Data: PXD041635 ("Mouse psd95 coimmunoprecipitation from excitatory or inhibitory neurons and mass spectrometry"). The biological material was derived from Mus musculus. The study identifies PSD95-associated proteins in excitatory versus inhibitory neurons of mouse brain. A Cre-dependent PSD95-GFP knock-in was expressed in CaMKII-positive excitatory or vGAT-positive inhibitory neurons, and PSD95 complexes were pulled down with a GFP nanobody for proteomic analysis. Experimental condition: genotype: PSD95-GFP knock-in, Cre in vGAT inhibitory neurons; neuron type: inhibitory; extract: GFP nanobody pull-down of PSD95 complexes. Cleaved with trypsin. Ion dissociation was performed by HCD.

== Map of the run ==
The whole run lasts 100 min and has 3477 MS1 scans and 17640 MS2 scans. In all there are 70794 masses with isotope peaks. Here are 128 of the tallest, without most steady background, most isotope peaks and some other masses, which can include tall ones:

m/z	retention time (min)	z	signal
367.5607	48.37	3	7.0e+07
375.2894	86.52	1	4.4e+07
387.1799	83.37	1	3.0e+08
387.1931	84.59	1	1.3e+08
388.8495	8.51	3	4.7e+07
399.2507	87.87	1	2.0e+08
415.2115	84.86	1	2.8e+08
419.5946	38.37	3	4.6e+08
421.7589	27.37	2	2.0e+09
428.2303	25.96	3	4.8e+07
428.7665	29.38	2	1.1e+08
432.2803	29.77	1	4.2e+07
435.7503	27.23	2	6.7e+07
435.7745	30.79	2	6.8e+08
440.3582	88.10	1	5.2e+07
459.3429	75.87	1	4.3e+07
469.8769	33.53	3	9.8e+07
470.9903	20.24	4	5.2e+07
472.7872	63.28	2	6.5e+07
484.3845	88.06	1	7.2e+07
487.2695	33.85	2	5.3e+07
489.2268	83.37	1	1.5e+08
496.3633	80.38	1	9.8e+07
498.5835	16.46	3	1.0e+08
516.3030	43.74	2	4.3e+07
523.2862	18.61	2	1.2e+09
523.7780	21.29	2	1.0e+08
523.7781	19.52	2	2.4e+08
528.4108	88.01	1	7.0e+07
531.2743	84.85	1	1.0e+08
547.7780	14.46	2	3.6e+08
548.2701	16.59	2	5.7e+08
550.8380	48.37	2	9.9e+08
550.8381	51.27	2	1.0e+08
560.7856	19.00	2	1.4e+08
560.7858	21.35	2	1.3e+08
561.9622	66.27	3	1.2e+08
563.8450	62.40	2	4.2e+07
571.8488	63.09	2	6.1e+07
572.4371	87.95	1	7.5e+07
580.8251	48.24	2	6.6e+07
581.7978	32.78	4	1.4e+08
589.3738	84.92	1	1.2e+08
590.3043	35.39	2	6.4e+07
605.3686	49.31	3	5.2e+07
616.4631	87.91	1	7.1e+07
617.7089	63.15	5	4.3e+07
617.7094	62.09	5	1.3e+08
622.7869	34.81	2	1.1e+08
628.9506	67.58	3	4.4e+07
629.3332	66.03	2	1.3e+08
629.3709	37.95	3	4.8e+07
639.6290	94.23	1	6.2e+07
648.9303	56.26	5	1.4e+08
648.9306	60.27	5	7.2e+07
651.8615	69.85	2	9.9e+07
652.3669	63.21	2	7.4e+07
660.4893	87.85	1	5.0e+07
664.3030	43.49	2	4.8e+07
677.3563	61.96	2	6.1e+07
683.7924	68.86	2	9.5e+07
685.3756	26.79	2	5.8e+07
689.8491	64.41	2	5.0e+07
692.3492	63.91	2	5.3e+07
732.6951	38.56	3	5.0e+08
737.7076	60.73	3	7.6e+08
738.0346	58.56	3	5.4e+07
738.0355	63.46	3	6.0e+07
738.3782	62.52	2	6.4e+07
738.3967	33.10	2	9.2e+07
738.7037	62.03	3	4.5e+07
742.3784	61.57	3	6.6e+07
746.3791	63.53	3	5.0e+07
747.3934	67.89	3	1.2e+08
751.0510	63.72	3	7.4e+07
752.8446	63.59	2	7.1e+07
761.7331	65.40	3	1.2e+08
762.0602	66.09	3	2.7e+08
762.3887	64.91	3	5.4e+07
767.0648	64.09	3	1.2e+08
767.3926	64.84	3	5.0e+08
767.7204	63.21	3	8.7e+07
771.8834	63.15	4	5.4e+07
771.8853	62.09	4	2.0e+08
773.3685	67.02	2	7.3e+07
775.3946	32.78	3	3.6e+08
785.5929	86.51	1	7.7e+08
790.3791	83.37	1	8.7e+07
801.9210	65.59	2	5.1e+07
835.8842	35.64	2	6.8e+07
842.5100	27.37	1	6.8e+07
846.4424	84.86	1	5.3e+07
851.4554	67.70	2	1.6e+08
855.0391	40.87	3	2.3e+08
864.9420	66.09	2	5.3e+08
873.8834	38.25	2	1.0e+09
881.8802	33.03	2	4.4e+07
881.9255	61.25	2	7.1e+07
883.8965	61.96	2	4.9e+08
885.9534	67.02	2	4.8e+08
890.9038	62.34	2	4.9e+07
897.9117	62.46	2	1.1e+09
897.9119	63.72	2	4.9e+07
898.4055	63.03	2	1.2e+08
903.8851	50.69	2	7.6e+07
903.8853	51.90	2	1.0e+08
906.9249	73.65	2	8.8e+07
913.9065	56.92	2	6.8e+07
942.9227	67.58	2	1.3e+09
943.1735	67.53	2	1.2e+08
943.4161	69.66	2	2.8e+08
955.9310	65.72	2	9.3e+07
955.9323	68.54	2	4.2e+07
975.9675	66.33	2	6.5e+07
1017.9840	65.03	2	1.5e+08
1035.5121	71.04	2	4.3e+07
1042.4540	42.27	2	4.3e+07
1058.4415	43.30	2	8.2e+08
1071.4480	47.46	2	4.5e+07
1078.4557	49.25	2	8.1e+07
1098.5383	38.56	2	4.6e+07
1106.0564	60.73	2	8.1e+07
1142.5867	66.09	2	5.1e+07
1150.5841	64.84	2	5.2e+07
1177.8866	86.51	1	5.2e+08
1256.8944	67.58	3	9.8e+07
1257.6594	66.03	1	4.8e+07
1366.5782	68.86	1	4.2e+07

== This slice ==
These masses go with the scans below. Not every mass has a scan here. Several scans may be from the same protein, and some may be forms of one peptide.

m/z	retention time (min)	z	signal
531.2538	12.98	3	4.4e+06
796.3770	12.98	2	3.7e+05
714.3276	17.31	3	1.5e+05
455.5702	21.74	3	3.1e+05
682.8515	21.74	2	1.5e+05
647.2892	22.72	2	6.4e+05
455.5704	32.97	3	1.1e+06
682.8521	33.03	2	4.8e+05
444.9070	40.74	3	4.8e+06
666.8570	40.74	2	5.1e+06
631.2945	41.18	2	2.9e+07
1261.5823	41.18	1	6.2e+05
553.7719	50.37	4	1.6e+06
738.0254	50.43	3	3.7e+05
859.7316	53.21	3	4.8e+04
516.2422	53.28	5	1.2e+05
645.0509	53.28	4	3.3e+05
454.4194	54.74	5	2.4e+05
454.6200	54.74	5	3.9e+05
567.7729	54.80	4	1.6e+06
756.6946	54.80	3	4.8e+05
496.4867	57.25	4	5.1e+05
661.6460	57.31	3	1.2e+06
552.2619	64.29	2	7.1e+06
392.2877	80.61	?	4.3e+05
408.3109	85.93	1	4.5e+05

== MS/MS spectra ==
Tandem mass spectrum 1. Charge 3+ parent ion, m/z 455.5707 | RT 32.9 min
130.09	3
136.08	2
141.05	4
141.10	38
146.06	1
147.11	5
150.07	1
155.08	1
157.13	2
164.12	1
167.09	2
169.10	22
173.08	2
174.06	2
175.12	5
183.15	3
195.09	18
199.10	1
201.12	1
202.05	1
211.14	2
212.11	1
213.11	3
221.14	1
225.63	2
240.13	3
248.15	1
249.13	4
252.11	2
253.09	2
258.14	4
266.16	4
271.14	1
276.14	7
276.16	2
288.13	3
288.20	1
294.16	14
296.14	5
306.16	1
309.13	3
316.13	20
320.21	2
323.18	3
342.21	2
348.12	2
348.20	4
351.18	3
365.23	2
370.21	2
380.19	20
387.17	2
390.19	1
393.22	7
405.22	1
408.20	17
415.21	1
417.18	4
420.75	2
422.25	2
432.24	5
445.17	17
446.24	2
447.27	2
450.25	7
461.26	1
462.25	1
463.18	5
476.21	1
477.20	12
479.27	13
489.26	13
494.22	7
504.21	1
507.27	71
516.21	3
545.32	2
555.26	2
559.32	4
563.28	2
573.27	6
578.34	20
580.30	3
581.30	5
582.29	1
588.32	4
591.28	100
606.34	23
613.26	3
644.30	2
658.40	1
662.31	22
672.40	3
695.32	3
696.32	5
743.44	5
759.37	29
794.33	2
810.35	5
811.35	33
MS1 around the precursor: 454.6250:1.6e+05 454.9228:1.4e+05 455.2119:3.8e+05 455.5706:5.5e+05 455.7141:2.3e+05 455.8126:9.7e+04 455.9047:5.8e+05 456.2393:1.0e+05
Fragment ions: y1+ = 147.11; y2+ = 276.16; y3+ = 494.22; y4+ = 591.28; y4++ = 296.14; y5+ = 662.31; y6+ = 759.37; y6++ = 380.19; b2+ = 195.09; b3+ = 294.16; b4+ = 393.22; b5+ = 450.25; b5++ = 225.63; b6+ = 507.27; b7+ = 606.34; y1-NH3+ = 130.09; y2-H2O+ = 258.14; y3-H2O+ = 476.21; y3-NH3+ = 477.20; y4-H2O+ = 573.27; y5-H2O+ = 644.30; b3-H2O+ = 276.14; b5-H2O+ = 432.24; b6-H2O+ = 489.26; b7-H2O+ = 588.32; a2+ = 167.09; a3+ = 266.16; a4+ = 365.23; a5+ = 422.25; a6+ = 479.27; a7+ = 578.34; internal-PA-CO = 141.10; internal-PA = 169.10; internal-PW[Dioxidation]-CO = 288.13; internal-PW[Dioxidation] = 316.13; internal-W[Dioxidation]E = 348.12; internal-APW[Dioxidation] = 387.17; internal-PW[Dioxidation]E = 445.17; internal-APW[Dioxidation]E = 516.21; internal-PAPW[Dioxidation]E = 613.26
Shortlist:
1. HGVVGGVPAPW[Dioxidation]EK - 0.90

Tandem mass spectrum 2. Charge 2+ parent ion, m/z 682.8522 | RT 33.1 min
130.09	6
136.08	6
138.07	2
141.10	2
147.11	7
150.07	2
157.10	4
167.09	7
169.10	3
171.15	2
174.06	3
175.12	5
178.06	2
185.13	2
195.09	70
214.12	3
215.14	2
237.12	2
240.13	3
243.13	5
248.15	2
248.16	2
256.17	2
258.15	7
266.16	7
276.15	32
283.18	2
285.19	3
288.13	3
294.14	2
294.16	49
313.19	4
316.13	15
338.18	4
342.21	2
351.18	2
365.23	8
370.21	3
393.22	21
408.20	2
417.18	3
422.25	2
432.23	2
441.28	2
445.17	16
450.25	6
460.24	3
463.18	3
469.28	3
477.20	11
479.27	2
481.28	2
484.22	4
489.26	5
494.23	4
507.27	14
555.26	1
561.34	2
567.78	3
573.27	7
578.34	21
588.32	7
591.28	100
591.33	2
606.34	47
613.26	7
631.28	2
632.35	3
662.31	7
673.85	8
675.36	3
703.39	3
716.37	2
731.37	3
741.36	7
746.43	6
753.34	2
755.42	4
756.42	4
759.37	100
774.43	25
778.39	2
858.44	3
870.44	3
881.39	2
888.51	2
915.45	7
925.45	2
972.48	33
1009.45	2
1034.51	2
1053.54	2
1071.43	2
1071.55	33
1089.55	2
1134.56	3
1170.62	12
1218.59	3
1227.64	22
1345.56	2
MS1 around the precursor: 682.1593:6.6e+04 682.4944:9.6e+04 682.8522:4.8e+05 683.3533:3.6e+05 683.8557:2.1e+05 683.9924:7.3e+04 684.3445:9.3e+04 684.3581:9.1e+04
Same neutral mass as scan 1, at another charge and at about the same time. Recurring here: that scan's b5+, b6+, b7+, y1+, y3+, y4+, y5+ and y6+.
Fragment ions: y1+ = 147.11; y3+ = 494.23; y4+ = 591.28; y5+ = 662.31; y6+ = 759.37; y7+ = 858.44; y8+ = 915.45; y9+ = 972.48; y10+ = 1071.55; y11+ = 1170.62; y12+ = 1227.64; b2+ = 195.09; b3+ = 294.16; b4+ = 393.22; b5+ = 450.25; b6+ = 507.27; b7+ = 606.34; b8+ = 703.39; b9+ = 774.43; b11+ = 1089.55; b12+ = 1218.59; y1-NH3+ = 130.09; y2-H2O+ = 258.15; y3-NH3+ = 477.20; y4-H2O+ = 573.27; y6-H2O+ = 741.36; y10-H2O+ = 1053.54; b3-H2O+ = 276.15; b5-H2O+ = 432.23; b6-H2O+ = 489.26; b7-H2O+ = 588.32; b9-H2O+ = 756.42; a2+ = 167.09; a3+ = 266.16; a4+ = 365.23; a5+ = 422.25; a6+ = 479.27; a7+ = 578.34; a9+ = 746.43; precursor-H2O++ = 673.85; internal-PA-CO = 141.10; internal-GV = 157.10; internal-PA = 169.10; internal-VGG = 214.12; internal-GVV = 256.17; internal-PW[Dioxidation]-CO = 288.13; internal-GVVG = 313.19; internal-PW[Dioxidation] = 316.13; internal-PW[Dioxidation]E = 445.17; internal-PAPW[Dioxidation] = 484.22; internal-PAPW[Dioxidation]E = 613.26
Shortlist:
1. HGVVGGVPAPW[Dioxidation]EK - 0.90

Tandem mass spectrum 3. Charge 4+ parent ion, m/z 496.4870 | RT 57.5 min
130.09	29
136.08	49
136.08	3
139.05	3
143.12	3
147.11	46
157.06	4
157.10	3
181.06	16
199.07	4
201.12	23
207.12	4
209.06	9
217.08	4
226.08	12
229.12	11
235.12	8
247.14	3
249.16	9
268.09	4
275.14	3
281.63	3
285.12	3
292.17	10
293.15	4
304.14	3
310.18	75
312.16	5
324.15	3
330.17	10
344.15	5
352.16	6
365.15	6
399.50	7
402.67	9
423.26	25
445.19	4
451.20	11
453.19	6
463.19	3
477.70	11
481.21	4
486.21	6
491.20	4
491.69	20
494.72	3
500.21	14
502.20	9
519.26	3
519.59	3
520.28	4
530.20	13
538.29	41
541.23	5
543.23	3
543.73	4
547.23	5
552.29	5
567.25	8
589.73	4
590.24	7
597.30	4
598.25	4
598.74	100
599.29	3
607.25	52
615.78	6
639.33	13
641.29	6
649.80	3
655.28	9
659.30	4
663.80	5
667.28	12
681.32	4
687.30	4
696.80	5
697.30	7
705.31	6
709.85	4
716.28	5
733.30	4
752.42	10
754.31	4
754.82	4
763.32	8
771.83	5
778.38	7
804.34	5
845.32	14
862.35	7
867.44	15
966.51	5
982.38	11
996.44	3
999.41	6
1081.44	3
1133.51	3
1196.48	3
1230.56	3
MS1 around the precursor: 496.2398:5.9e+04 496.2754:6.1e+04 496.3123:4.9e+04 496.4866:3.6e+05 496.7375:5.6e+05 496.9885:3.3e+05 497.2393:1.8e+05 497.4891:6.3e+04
Fragment ions: y1+ = 147.11; y2+ = 310.18; y3+ = 423.26; y4+ = 538.29; y5+ = 639.33; y6+ = 752.42; y7+ = 867.44; y8+ = 966.51; y9++ = 552.29; y11++ = 709.85; y12++ = 778.38; y12+++ = 519.26; y1-NH3+ = 130.09; y2-H2O+ = 292.17; y2-NH3+ = 293.15; y4-H2O+ = 520.28; b2-H2O+ = 226.08; b5-H2O+ = 547.23; b6-H2O+ = 733.30; b7-H2O+ = 862.35; b8-H2O+ = 999.41; b8-H2O++ = 500.21; b10-H2O++ = 607.25; b11-H2O++ = 663.80; b13-H2O++ = 771.83; internal-TD-H2O = 199.07; internal-DL-CO = 201.12; internal-PH-CO = 207.12; internal-TD = 217.08; internal-DL = 229.12; internal-PH = 235.12; internal-DLT-H2O = 312.16; internal-HW = 324.15; internal-DLT = 330.17; internal-HVD = 352.16; internal-DLTD = 445.19; internal-HWE = 453.19; internal-EHVD = 481.21; internal-HWEH = 590.24; internal-PHWEH = 687.30; Imm-Y = 136.08; y12+++ iso1 = 519.59
Shortlist:
1. ENSPHWEHVDLTDIYK - 0.99

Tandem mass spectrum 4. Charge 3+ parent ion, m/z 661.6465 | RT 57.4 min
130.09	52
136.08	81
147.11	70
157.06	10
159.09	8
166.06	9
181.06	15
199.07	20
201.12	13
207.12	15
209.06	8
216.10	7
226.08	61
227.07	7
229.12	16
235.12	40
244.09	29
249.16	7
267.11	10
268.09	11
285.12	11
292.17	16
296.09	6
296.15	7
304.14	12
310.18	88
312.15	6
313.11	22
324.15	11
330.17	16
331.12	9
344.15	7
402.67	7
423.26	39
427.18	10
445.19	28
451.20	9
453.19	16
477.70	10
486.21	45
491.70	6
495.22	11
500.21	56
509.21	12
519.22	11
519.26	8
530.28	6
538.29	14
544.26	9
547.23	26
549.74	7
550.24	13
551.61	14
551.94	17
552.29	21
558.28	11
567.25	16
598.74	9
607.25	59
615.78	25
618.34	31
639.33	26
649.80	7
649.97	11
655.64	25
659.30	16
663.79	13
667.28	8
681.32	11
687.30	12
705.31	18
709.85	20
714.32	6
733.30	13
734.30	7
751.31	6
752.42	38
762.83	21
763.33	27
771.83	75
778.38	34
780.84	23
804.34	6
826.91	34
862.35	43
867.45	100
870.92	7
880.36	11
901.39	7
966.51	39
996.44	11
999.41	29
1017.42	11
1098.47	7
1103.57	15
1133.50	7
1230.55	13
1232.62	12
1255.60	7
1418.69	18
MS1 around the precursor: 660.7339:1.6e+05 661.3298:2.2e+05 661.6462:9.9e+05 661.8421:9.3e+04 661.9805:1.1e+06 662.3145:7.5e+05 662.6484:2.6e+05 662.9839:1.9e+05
The same neutral mass as scan 3, at another charge and at about the same time. The peaks in common include scan 3's y4+, y5+, y6+, y7+, y8+, y9++, y11++ and y12++.
Fragment ions: y1+ = 147.11; y2+ = 310.18; y3+ = 423.26; y4+ = 538.29; y5+ = 639.33; y6+ = 752.42; y7+ = 867.45; y8+ = 966.51; y9+ = 1103.57; y9++ = 552.29; y10+ = 1232.62; y11+ = 1418.69; y11++ = 709.85; y12++ = 778.38; y13++ = 826.91; y13+++ = 551.61; b2+ = 244.09; b3+ = 331.12; b6+ = 751.31; b7+ = 880.36; b8+ = 1017.42; b8++ = 509.21; b13++ = 780.84; y1-NH3+ = 130.09; y2-H2O+ = 292.17; b2-H2O+ = 226.08; b2-NH3+ = 227.07; b3-H2O+ = 313.11; b5-H2O+ = 547.23; b6-H2O+ = 733.30; b7-H2O+ = 862.35; b8-H2O+ = 999.41; b8-H2O++ = 500.21; b9-H2O+ = 1098.47; b9-H2O++ = 549.74; b10-H2O++ = 607.25; b11-H2O++ = 663.79; b12-H2O++ = 714.32; b13-H2O++ = 771.83; a2+ = 216.10; precursor-H2O+++ = 655.64; internal-DL-CO = 201.12; internal-PH-CO = 207.12; internal-DL = 229.12; internal-PH = 235.12; internal-EH = 267.11; internal-HW-CO = 296.15; internal-DLT-H2O = 312.15; internal-HW = 324.15; internal-DLT = 330.17; internal-DLTD = 445.19; internal-HWE = 453.19; internal-PHWE = 550.24; internal-PHWEH = 687.30; Imm-Y = 136.08; Imm-W = 159.09; y13+++ iso1 = 551.94
Shortlist:
1. ENSPHWEHVDLTDIYK - 0.99

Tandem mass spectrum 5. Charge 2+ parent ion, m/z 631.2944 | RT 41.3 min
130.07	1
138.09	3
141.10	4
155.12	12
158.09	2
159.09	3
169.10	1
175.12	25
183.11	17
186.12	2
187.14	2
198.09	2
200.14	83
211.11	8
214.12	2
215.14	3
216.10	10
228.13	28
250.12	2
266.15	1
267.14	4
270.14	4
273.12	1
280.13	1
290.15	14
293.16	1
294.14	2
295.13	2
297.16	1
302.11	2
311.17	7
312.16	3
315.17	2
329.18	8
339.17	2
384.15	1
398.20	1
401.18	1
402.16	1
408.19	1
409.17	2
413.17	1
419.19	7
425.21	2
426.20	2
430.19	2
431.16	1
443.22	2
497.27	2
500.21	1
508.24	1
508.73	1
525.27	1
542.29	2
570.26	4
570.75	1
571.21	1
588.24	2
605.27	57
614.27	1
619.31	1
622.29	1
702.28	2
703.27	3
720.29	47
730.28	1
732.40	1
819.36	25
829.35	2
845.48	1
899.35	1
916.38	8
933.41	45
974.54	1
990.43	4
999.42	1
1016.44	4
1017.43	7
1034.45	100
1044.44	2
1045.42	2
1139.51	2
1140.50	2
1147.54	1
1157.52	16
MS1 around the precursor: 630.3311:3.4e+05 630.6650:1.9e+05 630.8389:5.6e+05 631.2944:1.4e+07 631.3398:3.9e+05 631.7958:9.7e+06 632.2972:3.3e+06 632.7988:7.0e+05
Fragment ions: y1+ = 175.12; y2+ = 290.15; y3+ = 419.19; y4+ = 605.27; y5+ = 720.29; y6+ = 819.36; y7+ = 933.41; y8+ = 1034.45; y9+ = 1147.54; b2+ = 228.13; b3+ = 329.18; b4+ = 443.22; b5+ = 542.29; y1-NH3+ = 158.09; y2-NH3+ = 273.12; y3-H2O+ = 401.18; y3-NH3+ = 402.16; y4-NH3+ = 588.24; y5-H2O+ = 702.28; y5-NH3+ = 703.27; y7-NH3+ = 916.38; y8-H2O+ = 1016.44; y8-NH3+ = 1017.43; y8-H2O++ = 508.73; b2-NH3+ = 211.11; b3-H2O+ = 311.17; b3-NH3+ = 312.16; b4-H2O+ = 425.21; b4-NH3+ = 426.20; b5-NH3+ = 525.27; a2+ = 200.14; precursor-H2O++ = 622.29; internal-NV-CO = 186.12; internal-LT-CO = 187.14; internal-TN-H2O = 198.09; internal-NV = 214.12; internal-LT = 215.14; internal-TN = 216.10; internal-TNV-H2O = 297.16; internal-DW = 302.11; internal-TNV = 315.17; internal-TNVD = 430.19; internal-DWE = 431.16; Imm-W = 159.09
Shortlist:
1. NLTNVDWEDR - 0.99

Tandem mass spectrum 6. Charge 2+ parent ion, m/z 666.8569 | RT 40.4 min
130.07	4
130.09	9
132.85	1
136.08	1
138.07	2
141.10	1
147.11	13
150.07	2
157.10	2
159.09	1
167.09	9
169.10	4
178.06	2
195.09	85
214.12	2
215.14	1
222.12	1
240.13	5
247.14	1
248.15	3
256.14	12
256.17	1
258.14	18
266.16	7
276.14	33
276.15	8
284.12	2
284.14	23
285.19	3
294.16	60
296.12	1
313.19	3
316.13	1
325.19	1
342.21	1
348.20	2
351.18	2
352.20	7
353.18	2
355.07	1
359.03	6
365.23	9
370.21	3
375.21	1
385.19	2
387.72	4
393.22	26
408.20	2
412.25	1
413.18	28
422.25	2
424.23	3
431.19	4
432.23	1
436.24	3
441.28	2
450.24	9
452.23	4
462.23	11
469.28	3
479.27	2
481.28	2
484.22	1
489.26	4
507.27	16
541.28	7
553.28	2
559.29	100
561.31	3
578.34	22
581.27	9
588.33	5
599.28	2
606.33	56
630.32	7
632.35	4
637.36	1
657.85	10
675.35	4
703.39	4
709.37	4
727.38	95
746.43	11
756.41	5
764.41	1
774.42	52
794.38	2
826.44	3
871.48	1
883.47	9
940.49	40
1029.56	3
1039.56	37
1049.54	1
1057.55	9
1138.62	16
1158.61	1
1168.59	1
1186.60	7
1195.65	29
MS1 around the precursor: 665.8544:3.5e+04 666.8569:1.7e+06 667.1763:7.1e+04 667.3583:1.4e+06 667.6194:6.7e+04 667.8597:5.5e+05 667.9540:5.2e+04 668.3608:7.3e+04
Compared with scan 2, this peptide measures about 31.99 Da lighter. Recurring here: that scan's b3+, b4+, b5+, b6+, b7+, b8+, b9+ and y1+. Shifted by that mass: that scan's b11+ to 1057.55, b12+ to 1186.60, y3+ to 462.23, y4+ to 559.29, y5+ to 630.32.
Fragment ions: y1+ = 147.11; y2+ = 276.15; y3+ = 462.23; y4+ = 559.29; y5+ = 630.32; y6+ = 727.38; y7+ = 826.44; y8+ = 883.47; y9+ = 940.49; y10+ = 1039.56; y11+ = 1138.62; y12+ = 1195.65; b2+ = 195.09; b3+ = 294.16; b4+ = 393.22; b5+ = 450.24; b6+ = 507.27; b7+ = 606.33; b8+ = 703.39; b8++ = 352.20; b9+ = 774.42; b9++ = 387.72; b10+ = 871.48; b10++ = 436.24; b11+ = 1057.55; b12+ = 1186.60; y1-NH3+ = 130.09; y2-H2O+ = 258.14; y4-H2O+ = 541.28; y6-H2O+ = 709.37; b3-H2O+ = 276.14; b4-H2O+ = 375.21; b5-H2O+ = 432.23; b6-H2O+ = 489.26; b7-H2O+ = 588.33; b9-H2O+ = 756.41; b12-H2O+ = 1168.59; a2+ = 167.09; a3+ = 266.16; a4+ = 365.23; a5+ = 422.25; a6+ = 479.27; a7+ = 578.34; a9+ = 746.43; a11+ = 1029.56; a12+ = 1158.61; precursor-H2O++ = 657.85; internal-PA-CO = 141.10; internal-GV = 157.10; internal-PA = 169.10; internal-VGG = 214.12; internal-PW-CO = 256.14; internal-GVV = 256.17; internal-PW = 284.14; internal-GVVG = 313.19; internal-WE = 316.13; internal-GVPA = 325.19; internal-PWE = 413.18; internal-PAPW = 452.23; internal-APWE = 484.22; internal-PAPWE = 581.27; Imm-W = 159.09
Shortlist:
1. HGVVGGVPAPWEK - 0.99

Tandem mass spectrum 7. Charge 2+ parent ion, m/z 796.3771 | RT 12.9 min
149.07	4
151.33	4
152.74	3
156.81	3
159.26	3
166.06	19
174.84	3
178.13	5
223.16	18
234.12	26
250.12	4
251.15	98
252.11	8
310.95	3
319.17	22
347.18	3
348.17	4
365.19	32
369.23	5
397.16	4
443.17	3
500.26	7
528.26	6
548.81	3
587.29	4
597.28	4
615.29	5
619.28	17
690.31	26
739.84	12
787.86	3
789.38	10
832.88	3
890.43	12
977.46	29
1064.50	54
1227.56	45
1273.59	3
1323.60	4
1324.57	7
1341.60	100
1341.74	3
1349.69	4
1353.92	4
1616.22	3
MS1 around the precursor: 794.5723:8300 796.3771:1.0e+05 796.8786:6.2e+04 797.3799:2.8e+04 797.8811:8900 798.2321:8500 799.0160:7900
Fragment ions: y3+ = 319.17; y6+ = 619.28; y7+ = 690.31; y8+ = 789.38; y9+ = 890.43; y10+ = 977.46; y11+ = 1064.50; y12+ = 1227.56; y13+ = 1341.60; y14++ = 739.84; b2+ = 251.15; b3+ = 365.19; b4+ = 528.26; b5+ = 615.29; b12+ = 1273.59; y13-H2O+ = 1323.60; y13-NH3+ = 1324.57; b3-H2O+ = 347.18; b3-NH3+ = 348.17; b5-H2O+ = 597.28; a2+ = 223.16; a4+ = 500.26; precursor-NH3++ = 787.86; internal-HN = 252.11
Shortlist:
1. LHNYSSTVAGQN[Deamidated]SGR - 0.95

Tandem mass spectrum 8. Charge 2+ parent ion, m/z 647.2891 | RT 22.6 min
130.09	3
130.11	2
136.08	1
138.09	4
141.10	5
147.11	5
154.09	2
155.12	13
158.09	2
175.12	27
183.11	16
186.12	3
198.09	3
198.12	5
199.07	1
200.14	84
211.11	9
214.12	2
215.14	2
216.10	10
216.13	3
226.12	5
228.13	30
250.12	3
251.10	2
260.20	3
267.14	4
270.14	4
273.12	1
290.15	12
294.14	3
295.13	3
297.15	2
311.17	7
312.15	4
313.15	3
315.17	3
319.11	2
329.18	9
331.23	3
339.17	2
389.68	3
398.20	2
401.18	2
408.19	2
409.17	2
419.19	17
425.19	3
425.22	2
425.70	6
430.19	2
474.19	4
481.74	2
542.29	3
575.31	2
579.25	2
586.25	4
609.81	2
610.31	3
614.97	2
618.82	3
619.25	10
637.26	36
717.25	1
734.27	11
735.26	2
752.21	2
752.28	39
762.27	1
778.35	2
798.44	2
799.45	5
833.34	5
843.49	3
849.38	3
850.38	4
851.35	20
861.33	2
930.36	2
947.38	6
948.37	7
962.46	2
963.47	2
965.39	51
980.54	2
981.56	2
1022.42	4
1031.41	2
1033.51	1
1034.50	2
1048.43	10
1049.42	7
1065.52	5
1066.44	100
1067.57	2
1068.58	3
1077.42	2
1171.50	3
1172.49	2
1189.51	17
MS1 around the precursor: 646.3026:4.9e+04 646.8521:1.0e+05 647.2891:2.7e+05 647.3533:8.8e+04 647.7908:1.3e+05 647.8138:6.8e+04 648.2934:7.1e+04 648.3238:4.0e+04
Compared with scan 5, the neutral mass is about 31.99 Da heavier. Recurring here: scan 5's b2+, b3+, b5+, y1+, y2+ and y3+. Shifted by that mass: scan 5's y4+ to 637.26, y5+ to 752.28, y6+ to 851.35, y7+ to 965.39, y8+ to 1066.44.
Fragment ions: y1+ = 175.12; y2+ = 290.15; y3+ = 419.19; y4+ = 637.26; y5+ = 752.28; y6+ = 851.35; y7+ = 965.39; y8+ = 1066.44; b2+ = 228.13; b3+ = 329.18; b5+ = 542.29; y1-NH3+ = 158.09; y2-NH3+ = 273.12; y3-H2O+ = 401.18; y4-H2O+ = 619.25; y5-H2O+ = 734.27; y6-H2O+ = 833.34; y7-H2O+ = 947.38; y7-NH3+ = 948.37; y7-H2O++ = 474.19; y8-H2O+ = 1048.43; y8-NH3+ = 1049.42; b2-NH3+ = 211.11; b3-H2O+ = 311.17; b3-NH3+ = 312.15; b4-H2O+ = 425.22; a2+ = 200.14; internal-NV-CO = 186.12; internal-TN-H2O = 198.09; internal-NV = 214.12; internal-LT = 215.14; internal-TN = 216.10; internal-TNV-H2O = 297.15; internal-TNV = 315.17; internal-TNVD = 430.19
Shortlist:
1. NLTNVDW[Dioxidation]EDR - 0.90

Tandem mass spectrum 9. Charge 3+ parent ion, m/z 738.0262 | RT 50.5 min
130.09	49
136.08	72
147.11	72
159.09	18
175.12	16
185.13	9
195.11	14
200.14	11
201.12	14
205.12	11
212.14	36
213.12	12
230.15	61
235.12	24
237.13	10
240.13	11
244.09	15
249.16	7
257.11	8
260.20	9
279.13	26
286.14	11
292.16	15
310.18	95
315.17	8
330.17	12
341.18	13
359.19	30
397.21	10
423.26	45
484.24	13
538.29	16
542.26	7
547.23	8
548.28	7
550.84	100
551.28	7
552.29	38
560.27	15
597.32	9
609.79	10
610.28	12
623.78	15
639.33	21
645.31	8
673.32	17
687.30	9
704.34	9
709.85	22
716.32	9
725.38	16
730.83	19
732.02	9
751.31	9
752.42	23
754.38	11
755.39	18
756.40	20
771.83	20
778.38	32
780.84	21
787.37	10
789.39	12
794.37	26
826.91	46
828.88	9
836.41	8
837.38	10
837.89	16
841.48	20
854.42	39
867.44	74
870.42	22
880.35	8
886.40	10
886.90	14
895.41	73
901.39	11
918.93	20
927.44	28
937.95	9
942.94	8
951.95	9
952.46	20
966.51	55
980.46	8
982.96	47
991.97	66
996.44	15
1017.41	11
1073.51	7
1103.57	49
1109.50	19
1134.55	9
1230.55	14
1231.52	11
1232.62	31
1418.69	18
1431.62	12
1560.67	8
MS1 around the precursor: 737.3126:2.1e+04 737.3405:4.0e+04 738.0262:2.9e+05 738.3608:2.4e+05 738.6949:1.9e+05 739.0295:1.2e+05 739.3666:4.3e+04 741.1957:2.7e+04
Against scan 3, this peptide measures about 229.14 Da heavier. The peaks in common include scan 3's y4+, y5+, y6+, y7+, y8+, y9++, y11++ and y12++.
Fragment ions: y1+ = 147.11; y2+ = 310.18; y3+ = 423.26; y4+ = 538.29; y5+ = 639.33; y6+ = 752.42; y7+ = 867.44; y8+ = 966.51; y9+ = 1103.57; y9++ = 552.29; y10+ = 1232.62; y11+ = 1418.69; y11++ = 709.85; y12++ = 778.38; y13++ = 826.91; y14++ = 870.42; y15++ = 927.44; y16++ = 991.97; y17+++ = 704.34; b2+ = 230.15; b3+ = 359.19; b5+ = 560.27; b7+ = 794.37; b8+ = 980.46; b9+ = 1109.50; b10++ = 623.78; b11++ = 673.32; b12++ = 730.83; b13++ = 787.37; b14++ = 837.89; b15++ = 895.41; b16++ = 951.95; y1-NH3+ = 130.09; y2-H2O+ = 292.16; y15-NH3++ = 918.93; y16-H2O++ = 982.96; b2-H2O+ = 212.14; b2-NH3+ = 213.12; b3-H2O+ = 341.18; b5-H2O+ = 542.26; b14-H2O++ = 828.88; b15-H2O++ = 886.40; b15-NH3++ = 886.90; b16-H2O++ = 942.94; a8+ = 952.46; precursor-H2O+++ = 732.02; internal-PH = 235.12; internal-HV = 237.13; internal-EN = 244.09; internal-DLT = 330.17; internal-PHWEH = 687.30; Imm-Y = 136.08; Imm-W = 159.09
Shortlist:
1. TKENSPHWEHVDLTDIYK - 0.99

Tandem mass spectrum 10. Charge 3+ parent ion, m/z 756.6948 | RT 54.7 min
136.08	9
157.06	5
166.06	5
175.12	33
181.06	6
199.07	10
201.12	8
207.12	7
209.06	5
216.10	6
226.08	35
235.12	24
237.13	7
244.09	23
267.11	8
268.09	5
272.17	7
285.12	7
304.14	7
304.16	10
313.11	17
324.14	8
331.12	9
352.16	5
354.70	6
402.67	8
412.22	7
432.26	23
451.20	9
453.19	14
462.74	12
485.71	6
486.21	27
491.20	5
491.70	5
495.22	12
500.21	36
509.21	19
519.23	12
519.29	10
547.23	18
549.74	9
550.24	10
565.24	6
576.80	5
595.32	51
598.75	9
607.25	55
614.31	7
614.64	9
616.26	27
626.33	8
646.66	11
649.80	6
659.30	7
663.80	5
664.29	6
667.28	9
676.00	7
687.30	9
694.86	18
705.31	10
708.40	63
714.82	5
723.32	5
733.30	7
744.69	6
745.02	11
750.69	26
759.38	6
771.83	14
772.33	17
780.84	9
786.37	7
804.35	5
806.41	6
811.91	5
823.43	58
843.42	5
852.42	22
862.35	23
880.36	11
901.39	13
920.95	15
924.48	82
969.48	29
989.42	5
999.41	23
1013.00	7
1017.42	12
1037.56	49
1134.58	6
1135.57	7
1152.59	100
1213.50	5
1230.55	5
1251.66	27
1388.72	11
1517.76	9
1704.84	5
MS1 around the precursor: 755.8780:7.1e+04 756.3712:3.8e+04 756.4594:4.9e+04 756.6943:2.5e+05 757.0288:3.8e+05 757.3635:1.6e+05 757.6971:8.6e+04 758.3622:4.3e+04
Compared with scan 3, the neutral mass is about 285.14 Da heavier. Moved by the same mass: that scan's y1+ to 432.26 (y3+ here), y2+ to 595.32 (y4+ here), y3+ to 708.40 (y5+ here), y4+ to 823.43 (y6+ here), y5+ to 924.48 (y7+ here).
Fragment ions: y1+ = 175.12; y2+ = 304.16; y3+ = 432.26; y4+ = 595.32; y5+ = 708.40; y5++ = 354.70; y6+ = 823.43; y6++ = 412.22; y7+ = 924.48; y7++ = 462.74; y8+ = 1037.56; y8++ = 519.29; y9+ = 1152.59; y9++ = 576.80; y10+ = 1251.66; y10++ = 626.33; y11+ = 1388.72; y11++ = 694.86; y12+ = 1517.76; y12++ = 759.38; y13++ = 852.42; y14++ = 920.95; y15++ = 969.48; y15+++ = 646.66; y16++ = 1013.00; b2+ = 244.09; b3+ = 331.12; b5+ = 565.24; b7+ = 880.36; b8+ = 1017.42; b8++ = 509.21; b10++ = 616.26; b12++ = 723.32; b13++ = 780.84; y9-H2O+ = 1134.58; y9-NH3+ = 1135.57; y13-H2O++ = 843.42; b2-H2O+ = 226.08; b3-H2O+ = 313.11; b5-H2O+ = 547.23; b6-H2O+ = 733.30; b7-H2O+ = 862.35; b8-H2O+ = 999.41; b8-H2O++ = 500.21; b9-H2O++ = 549.74; b10-H2O+ = 1213.50; b10-H2O++ = 607.25; b11-H2O++ = 663.80; b11-NH3++ = 664.29; b13-H2O++ = 771.83; a2+ = 216.10; a8+ = 989.42; precursor-H2O+++ = 750.69; internal-PH-CO = 207.12; internal-PH = 235.12; internal-HV = 237.13; internal-EH = 267.11; internal-HW = 324.14; internal-HVD = 352.16; internal-HWE = 453.19; internal-PHWE = 550.24; internal-PHWEH = 687.30; internal-PHWEHV = 786.37; Imm-Y = 136.08; b13-H2O++ iso1 = 772.33
Shortlist:
1. ENSPHWEHVDLTDIYKER - 0.99

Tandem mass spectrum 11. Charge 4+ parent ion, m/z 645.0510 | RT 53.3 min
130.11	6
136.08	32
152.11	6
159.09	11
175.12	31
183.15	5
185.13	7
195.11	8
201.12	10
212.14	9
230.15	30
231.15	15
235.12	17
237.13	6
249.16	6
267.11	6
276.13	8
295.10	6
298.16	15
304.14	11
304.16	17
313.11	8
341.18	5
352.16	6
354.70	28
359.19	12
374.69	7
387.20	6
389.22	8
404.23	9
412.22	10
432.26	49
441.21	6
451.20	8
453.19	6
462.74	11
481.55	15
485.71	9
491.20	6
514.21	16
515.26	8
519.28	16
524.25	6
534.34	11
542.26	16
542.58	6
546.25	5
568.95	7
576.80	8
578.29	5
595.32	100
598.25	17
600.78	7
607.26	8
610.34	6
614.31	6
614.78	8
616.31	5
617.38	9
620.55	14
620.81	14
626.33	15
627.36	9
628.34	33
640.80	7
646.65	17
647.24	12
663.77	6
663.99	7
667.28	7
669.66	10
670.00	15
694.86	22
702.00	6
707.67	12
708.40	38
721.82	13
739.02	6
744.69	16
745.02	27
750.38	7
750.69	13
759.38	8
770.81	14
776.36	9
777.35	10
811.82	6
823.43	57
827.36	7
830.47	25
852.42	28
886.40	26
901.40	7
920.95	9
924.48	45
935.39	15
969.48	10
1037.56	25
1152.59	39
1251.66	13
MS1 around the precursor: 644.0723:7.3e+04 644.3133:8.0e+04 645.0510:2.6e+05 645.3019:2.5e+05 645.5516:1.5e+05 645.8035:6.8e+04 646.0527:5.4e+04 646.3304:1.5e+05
Compared with scan 10, this peptide measures about 309.11 Da heavier. Recurring here: that scan's y10+, y10++, y11++, y12++, y13++, y14++, y15++ and y15+++. Shifted by that mass, divided by the ion's charge: that scan's b8++ to 663.77 (b10++ here), b10++ to 770.81 (b12++ here), b13++ to 935.39 (b15++ here).
Fragment ions: y1+ = 175.12; y2+ = 304.16; y3+ = 432.26; y4+ = 595.32; y4++ = 298.16; y5+ = 708.40; y5++ = 354.70; y6+ = 823.43; y6++ = 412.22; y7+ = 924.48; y7++ = 462.74; y8+ = 1037.56; y8++ = 519.28; y9+ = 1152.59; y9++ = 576.80; y10+ = 1251.66; y10++ = 626.33; y11++ = 694.86; y12++ = 759.38; y13++ = 852.42; y14++ = 920.95; y14+++ = 614.31; y15++ = 969.48; y15+++ = 646.65; b2+ = 230.15; b3+ = 359.19; b10++ = 663.77; b12++ = 770.81; b12+++ = 514.21; b13++ = 827.36; b15++ = 935.39; y4-NH3+ = 578.29; y12-H2O++ = 750.38; b2-H2O+ = 212.14; b3-H2O+ = 341.18; b5-H3PO4+ = 542.26; b7-H3PO4+ = 776.36; b9-H3PO4++ = 546.25; b10-H3PO4++ = 614.78; b12-H3PO4++ = 721.82; b15-H3PO4++ = 886.40; precursor-H3PO4++++ = 620.55; precursor-NH3++++ = 640.80; internal-PH = 235.12; internal-HV = 237.13; internal-EH = 267.11; internal-HVD = 352.16; internal-HWE = 453.19; Imm-Y = 136.08; Imm-W = 159.09; precursor-H3PO4++++ iso1 = 620.81
Shortlist:
1. TKENS[Phospho]PHWEHVDLTDIYKER - 0.95

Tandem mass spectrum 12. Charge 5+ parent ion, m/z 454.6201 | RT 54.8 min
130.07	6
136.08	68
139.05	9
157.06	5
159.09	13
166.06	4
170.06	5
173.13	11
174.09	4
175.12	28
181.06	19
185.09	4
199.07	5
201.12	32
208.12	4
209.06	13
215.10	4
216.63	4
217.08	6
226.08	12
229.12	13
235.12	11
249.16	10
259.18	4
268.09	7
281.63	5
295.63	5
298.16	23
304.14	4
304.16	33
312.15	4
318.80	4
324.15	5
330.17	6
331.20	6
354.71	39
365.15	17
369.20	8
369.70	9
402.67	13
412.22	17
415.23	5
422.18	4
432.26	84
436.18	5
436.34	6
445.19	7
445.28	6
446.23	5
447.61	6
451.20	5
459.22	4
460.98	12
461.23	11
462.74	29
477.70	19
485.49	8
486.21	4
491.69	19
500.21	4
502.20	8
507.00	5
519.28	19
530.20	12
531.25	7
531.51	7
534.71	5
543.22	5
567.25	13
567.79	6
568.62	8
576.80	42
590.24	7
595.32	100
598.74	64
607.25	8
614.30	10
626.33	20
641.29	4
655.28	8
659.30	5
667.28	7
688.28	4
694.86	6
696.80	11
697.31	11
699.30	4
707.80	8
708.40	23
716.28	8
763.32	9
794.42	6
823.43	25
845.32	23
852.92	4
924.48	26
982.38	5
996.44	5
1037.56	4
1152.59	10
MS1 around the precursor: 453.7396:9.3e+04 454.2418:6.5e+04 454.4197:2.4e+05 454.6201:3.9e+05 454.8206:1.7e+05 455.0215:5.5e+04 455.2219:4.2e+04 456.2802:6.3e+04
Fragment ions: y1+ = 175.12; y2+ = 304.16; y3+ = 432.26; y3++ = 216.63; y4+ = 595.32; y4++ = 298.16; y5+ = 708.40; y5++ = 354.71; y6+ = 823.43; y6++ = 412.22; y7+ = 924.48; y7++ = 462.74; y8+ = 1037.56; y8++ = 519.28; y9+ = 1152.59; y9++ = 576.80; y10++ = 626.33; y11++ = 694.86; y13+++ = 568.62; y14+++ = 614.30; y3-NH3+ = 415.23; y3-NH3++ = 208.12; y9-H2O++ = 567.79; b2-H2O+ = 226.08; b8-H2O++ = 500.21; b10-H2O++ = 607.25; internal-SP = 185.09; internal-TD-H2O = 199.07; internal-DL-CO = 201.12; internal-VD = 215.10; internal-TD = 217.08; internal-DL = 229.12; internal-PH = 235.12; internal-DLT-H2O = 312.15; internal-HW = 324.15; internal-DLT = 330.17; internal-DLTD = 445.19; internal-HWEH = 590.24; Imm-Y = 136.08; Imm-W = 159.09
Shortlist:
1. ENSPHWEHVDLTDIYKER picked at isotope +1 - 0.99

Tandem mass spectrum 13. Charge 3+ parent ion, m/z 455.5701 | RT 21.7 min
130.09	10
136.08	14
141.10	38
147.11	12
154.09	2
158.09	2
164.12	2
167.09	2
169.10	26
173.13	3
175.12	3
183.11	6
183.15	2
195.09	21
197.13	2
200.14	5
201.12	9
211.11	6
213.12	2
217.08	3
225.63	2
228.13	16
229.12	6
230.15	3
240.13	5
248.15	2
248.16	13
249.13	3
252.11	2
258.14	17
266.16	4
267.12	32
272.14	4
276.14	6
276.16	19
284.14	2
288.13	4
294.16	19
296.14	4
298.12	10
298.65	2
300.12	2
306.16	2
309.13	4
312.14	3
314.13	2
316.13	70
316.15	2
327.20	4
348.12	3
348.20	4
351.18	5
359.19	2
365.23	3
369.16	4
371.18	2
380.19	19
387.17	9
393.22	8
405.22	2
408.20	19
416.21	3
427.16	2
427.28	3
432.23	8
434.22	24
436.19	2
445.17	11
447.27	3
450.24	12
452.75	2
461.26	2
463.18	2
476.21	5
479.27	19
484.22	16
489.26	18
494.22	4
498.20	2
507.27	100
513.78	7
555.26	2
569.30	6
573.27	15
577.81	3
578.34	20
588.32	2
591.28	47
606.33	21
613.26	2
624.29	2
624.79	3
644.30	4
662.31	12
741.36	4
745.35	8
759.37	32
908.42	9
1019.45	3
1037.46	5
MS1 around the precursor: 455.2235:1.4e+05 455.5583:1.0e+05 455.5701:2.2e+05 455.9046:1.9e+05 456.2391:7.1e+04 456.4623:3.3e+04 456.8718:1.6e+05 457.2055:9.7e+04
The same neutral mass as scan 2, in a different charge state, but 11 min earlier. Recurring here: that scan's b5+, b6+, b7+, y1+, y3+, y4+, y5+ and y6+.
Fragment ions: y1+ = 147.11; y2+ = 276.16; y3+ = 494.22; y4+ = 591.28; y4++ = 296.14; y5+ = 662.31; y6+ = 759.37; y6++ = 380.19; b2+ = 195.09; b3+ = 294.16; b4+ = 393.22; b5+ = 450.24; b5++ = 225.63; b6+ = 507.27; b7+ = 606.33; y1-NH3+ = 130.09; y2-H2O+ = 258.14; y3-H2O+ = 476.21; y4-H2O+ = 573.27; y5-H2O+ = 644.30; y6-H2O+ = 741.36; y6-H2O++ = 371.18; b3-H2O+ = 276.14; b5-H2O+ = 432.23; b6-H2O+ = 489.26; b7-H2O+ = 588.32; a2+ = 167.09; a3+ = 266.16; a4+ = 365.23; a6+ = 479.27; a7+ = 578.34; internal-PA-CO = 141.10; internal-PA = 169.10; internal-VP = 197.13; internal-PW[Dioxidation]-CO = 288.13; internal-PW[Dioxidation] = 316.13; internal-W[Dioxidation]E = 348.12; internal-APW[Dioxidation] = 387.17; internal-PW[Dioxidation]E-H2O = 427.16; internal-PW[Dioxidation]E = 445.17; internal-PAPW[Dioxidation] = 484.22; internal-PAPW[Dioxidation]E = 613.26
Shortlist:
1. HGVVGGVPAPW[Dioxidation]EK - 0.90

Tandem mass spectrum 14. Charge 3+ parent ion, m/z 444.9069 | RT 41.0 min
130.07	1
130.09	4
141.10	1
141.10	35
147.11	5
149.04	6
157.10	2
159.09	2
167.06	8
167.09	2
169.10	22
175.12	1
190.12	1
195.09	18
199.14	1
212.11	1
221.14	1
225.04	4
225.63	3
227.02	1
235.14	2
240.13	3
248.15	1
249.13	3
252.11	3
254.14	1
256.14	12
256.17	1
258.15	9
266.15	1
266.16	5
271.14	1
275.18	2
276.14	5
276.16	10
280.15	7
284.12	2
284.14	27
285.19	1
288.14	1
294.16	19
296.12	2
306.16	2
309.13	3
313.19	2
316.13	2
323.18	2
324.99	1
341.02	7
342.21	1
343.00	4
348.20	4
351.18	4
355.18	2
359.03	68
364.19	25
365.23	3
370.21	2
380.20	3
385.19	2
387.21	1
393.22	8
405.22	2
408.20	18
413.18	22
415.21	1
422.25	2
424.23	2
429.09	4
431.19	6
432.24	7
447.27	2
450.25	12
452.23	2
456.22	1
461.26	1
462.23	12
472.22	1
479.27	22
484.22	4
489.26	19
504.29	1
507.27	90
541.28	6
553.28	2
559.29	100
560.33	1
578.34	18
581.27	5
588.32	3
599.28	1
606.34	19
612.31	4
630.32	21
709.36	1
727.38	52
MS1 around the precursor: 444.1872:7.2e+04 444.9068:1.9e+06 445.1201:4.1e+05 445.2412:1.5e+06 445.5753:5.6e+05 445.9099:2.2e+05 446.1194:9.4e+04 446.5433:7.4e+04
The same neutral mass as scan 6, at another charge. Recurring here: that scan's b6+, b7+, y1+, y2+, y3+, y4+, y5+ and y6+.
Fragment ions: y1+ = 147.11; y2+ = 276.16; y3+ = 462.23; y4+ = 559.29; y4++ = 280.15; y5+ = 630.32; y6+ = 727.38; y6++ = 364.19; b2+ = 195.09; b3+ = 294.16; b4+ = 393.22; b5+ = 450.25; b5++ = 225.63; b6+ = 507.27; b6++ = 254.14; b7+ = 606.34; y1-NH3+ = 130.09; y2-H2O+ = 258.15; y4-H2O+ = 541.28; y4-H2O++ = 271.14; y5-H2O+ = 612.31; y6-H2O+ = 709.36; b3-H2O+ = 276.14; b5-H2O+ = 432.24; b6-H2O+ = 489.26; b7-H2O+ = 588.32; a2+ = 167.09; a3+ = 266.16; a4+ = 365.23; a5+ = 422.25; a6+ = 479.27; a7+ = 578.34; internal-PA-CO = 141.10; internal-GV = 157.10; internal-PA = 169.10; internal-VV = 199.14; internal-PW-CO = 256.14; internal-GVV = 256.17; internal-PAP = 266.15; internal-PW = 284.14; internal-GVVG = 313.19; internal-WE = 316.13; internal-APW = 355.18; internal-PWE = 413.18; internal-PAPW = 452.23; internal-APWE = 484.22; internal-PAPWE = 581.27; Imm-W = 159.09
Shortlist:
1. HGVVGGVPAPWEK - 0.99

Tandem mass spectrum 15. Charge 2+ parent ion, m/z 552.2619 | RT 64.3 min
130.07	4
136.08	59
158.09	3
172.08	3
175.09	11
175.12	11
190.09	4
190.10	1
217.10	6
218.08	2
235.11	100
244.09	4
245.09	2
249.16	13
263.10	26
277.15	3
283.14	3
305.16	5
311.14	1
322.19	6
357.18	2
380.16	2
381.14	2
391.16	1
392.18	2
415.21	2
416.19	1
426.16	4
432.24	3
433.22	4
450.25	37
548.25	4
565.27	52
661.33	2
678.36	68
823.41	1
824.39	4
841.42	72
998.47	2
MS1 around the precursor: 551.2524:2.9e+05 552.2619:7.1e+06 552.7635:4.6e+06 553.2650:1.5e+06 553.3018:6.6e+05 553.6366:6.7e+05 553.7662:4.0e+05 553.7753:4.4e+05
Fragment ions: y1+ = 175.12; y2+ = 322.19; y3+ = 450.25; y4+ = 565.27; y5+ = 678.36; y6+ = 841.42; b2+ = 263.10; b3+ = 426.16; y1-NH3+ = 158.09; y2-NH3+ = 305.16; y3-H2O+ = 432.24; y3-NH3+ = 433.22; y4-NH3+ = 548.25; y5-NH3+ = 661.33; y6-H2O+ = 823.41; y6-NH3+ = 824.39; b2-H2O+ = 245.09; a2+ = 235.11; internal-DQ = 244.09; internal-YL-CO = 249.16; internal-YL = 277.15; internal-FY-CO = 283.14; internal-FY = 311.14; internal-LDQ = 357.18; internal-DQF = 391.16; internal-YLD = 392.18; Imm-Y = 136.08
Shortlist:
1. DFYLDQFR - 0.99

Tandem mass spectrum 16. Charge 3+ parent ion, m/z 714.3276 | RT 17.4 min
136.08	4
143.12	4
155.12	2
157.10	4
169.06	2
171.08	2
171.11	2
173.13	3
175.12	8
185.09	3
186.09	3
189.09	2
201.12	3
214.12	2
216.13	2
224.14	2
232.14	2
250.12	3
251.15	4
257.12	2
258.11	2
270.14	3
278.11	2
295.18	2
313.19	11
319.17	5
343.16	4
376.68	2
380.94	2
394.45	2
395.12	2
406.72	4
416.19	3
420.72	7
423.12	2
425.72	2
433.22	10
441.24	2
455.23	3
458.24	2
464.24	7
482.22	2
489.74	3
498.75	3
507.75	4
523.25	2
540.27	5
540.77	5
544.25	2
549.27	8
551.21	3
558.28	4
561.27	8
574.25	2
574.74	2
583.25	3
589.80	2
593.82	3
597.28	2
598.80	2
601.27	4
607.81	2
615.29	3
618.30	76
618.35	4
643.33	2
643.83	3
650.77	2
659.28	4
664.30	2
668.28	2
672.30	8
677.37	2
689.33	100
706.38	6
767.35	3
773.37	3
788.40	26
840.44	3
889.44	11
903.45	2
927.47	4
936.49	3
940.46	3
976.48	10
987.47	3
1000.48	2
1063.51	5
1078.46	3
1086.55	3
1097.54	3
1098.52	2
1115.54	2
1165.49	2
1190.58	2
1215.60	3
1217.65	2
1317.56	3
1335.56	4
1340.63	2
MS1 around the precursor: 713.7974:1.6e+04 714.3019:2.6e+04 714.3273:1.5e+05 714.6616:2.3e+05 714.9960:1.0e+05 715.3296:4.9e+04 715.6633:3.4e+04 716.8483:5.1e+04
Fragment ions: y1+ = 175.12; y2+ = 232.14; y3+ = 319.17; y4+ = 433.22; y5+ = 561.27; y6+ = 618.30; y7+ = 689.33; y8+ = 788.40; y9+ = 889.44; y10+ = 976.48; y11+ = 1063.51; y13+ = 1340.63; y17++ = 903.45; b4+ = 423.12; b5+ = 551.21; b6+ = 664.30; b9+ = 1078.46; b10+ = 1165.49; b10++ = 583.25; y4-NH3+ = 416.19; y5-NH3+ = 544.25; y6-NH3+ = 601.27; y7-NH3+ = 672.30; b10-H2O++ = 574.25; b10-NH3++ = 574.74; b12-H2O+ = 1335.56; b12-H2O++ = 668.28; a4+ = 395.12; internal-VA-CO = 143.12; internal-PS-CO = 157.10; internal-ST-H2O = 171.08; internal-VA = 171.11; internal-TV-CO = 173.13; internal-PS = 185.09; internal-GQ = 186.09; internal-ST = 189.09; internal-TV = 201.12; internal-SK = 216.13; internal-NY-CO = 250.12; internal-LH = 251.15; internal-AGQ = 257.12; internal-NY = 278.11; internal-PSK-H2O = 295.18; internal-PSK = 313.19; Imm-Y = 136.08
Shortlist:
1. SC[Trioxidation]PSKLHNYSSTVAGQNSGR - 0.85
2. none of these - 0.15

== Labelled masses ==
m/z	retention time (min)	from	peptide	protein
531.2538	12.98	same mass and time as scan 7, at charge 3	LHNYSSTVAGQN[Deamidated]SGR	Grin2b
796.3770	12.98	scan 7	LHNYSSTVAGQN[Deamidated]SGR	Grin2b
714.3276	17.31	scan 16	SC[Trioxidation]PSKLHNYSSTVAGQNSGR	Grin2b
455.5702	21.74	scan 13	HGVVGGVPAPW[Dioxidation]EK	Grin2b
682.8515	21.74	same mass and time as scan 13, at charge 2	HGVVGGVPAPW[Dioxidation]EK	Grin2b
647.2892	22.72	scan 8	NLTNVDW[Dioxidation]EDR	Grin2b
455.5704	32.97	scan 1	HGVVGGVPAPW[Dioxidation]EK	Grin2b
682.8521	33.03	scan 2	HGVVGGVPAPW[Dioxidation]EK	Grin2b
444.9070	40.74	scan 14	HGVVGGVPAPWEK	Grin2b
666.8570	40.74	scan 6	HGVVGGVPAPWEK	Grin2b
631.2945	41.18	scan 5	NLTNVDWEDR	Grin2b
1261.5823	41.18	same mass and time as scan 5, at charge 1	NLTNVDWEDR	Grin2b
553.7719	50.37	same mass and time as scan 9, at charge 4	TKENSPHWEHVDLTDIYK	Grin2b
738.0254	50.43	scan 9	TKENSPHWEHVDLTDIYK	Grin2b
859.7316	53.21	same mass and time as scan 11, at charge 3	TKENS[Phospho]PHWEHVDLTDIYKER	Grin2b
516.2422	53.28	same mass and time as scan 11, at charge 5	TKENS[Phospho]PHWEHVDLTDIYKER	Grin2b
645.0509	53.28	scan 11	TKENS[Phospho]PHWEHVDLTDIYKER	Grin2b
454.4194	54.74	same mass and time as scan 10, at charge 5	ENSPHWEHVDLTDIYKER	Grin2b
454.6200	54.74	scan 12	ENSPHWEHVDLTDIYKER picked at isotope +1	Grin2b
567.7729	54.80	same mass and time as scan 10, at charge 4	ENSPHWEHVDLTDIYKER	Grin2b
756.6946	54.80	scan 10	ENSPHWEHVDLTDIYKER	Grin2b
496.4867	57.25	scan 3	ENSPHWEHVDLTDIYK	Grin2b
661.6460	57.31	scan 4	ENSPHWEHVDLTDIYK	Grin2b
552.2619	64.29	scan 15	DFYLDQFR	Grin2b
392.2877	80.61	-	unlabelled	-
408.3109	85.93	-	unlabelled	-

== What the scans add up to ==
- Scans 1, 2, 3, 4, 5, 6, 7, 8, 9, 10, 11, 12, 13, 14, 15 and 16: 9 peptides of Glutamate receptor ionotropic, NMDA 2B (Grin2b, Q01097). These scans cover residues 1131-1158, 1187-1209 and 1217-1236 of its 1482 residues.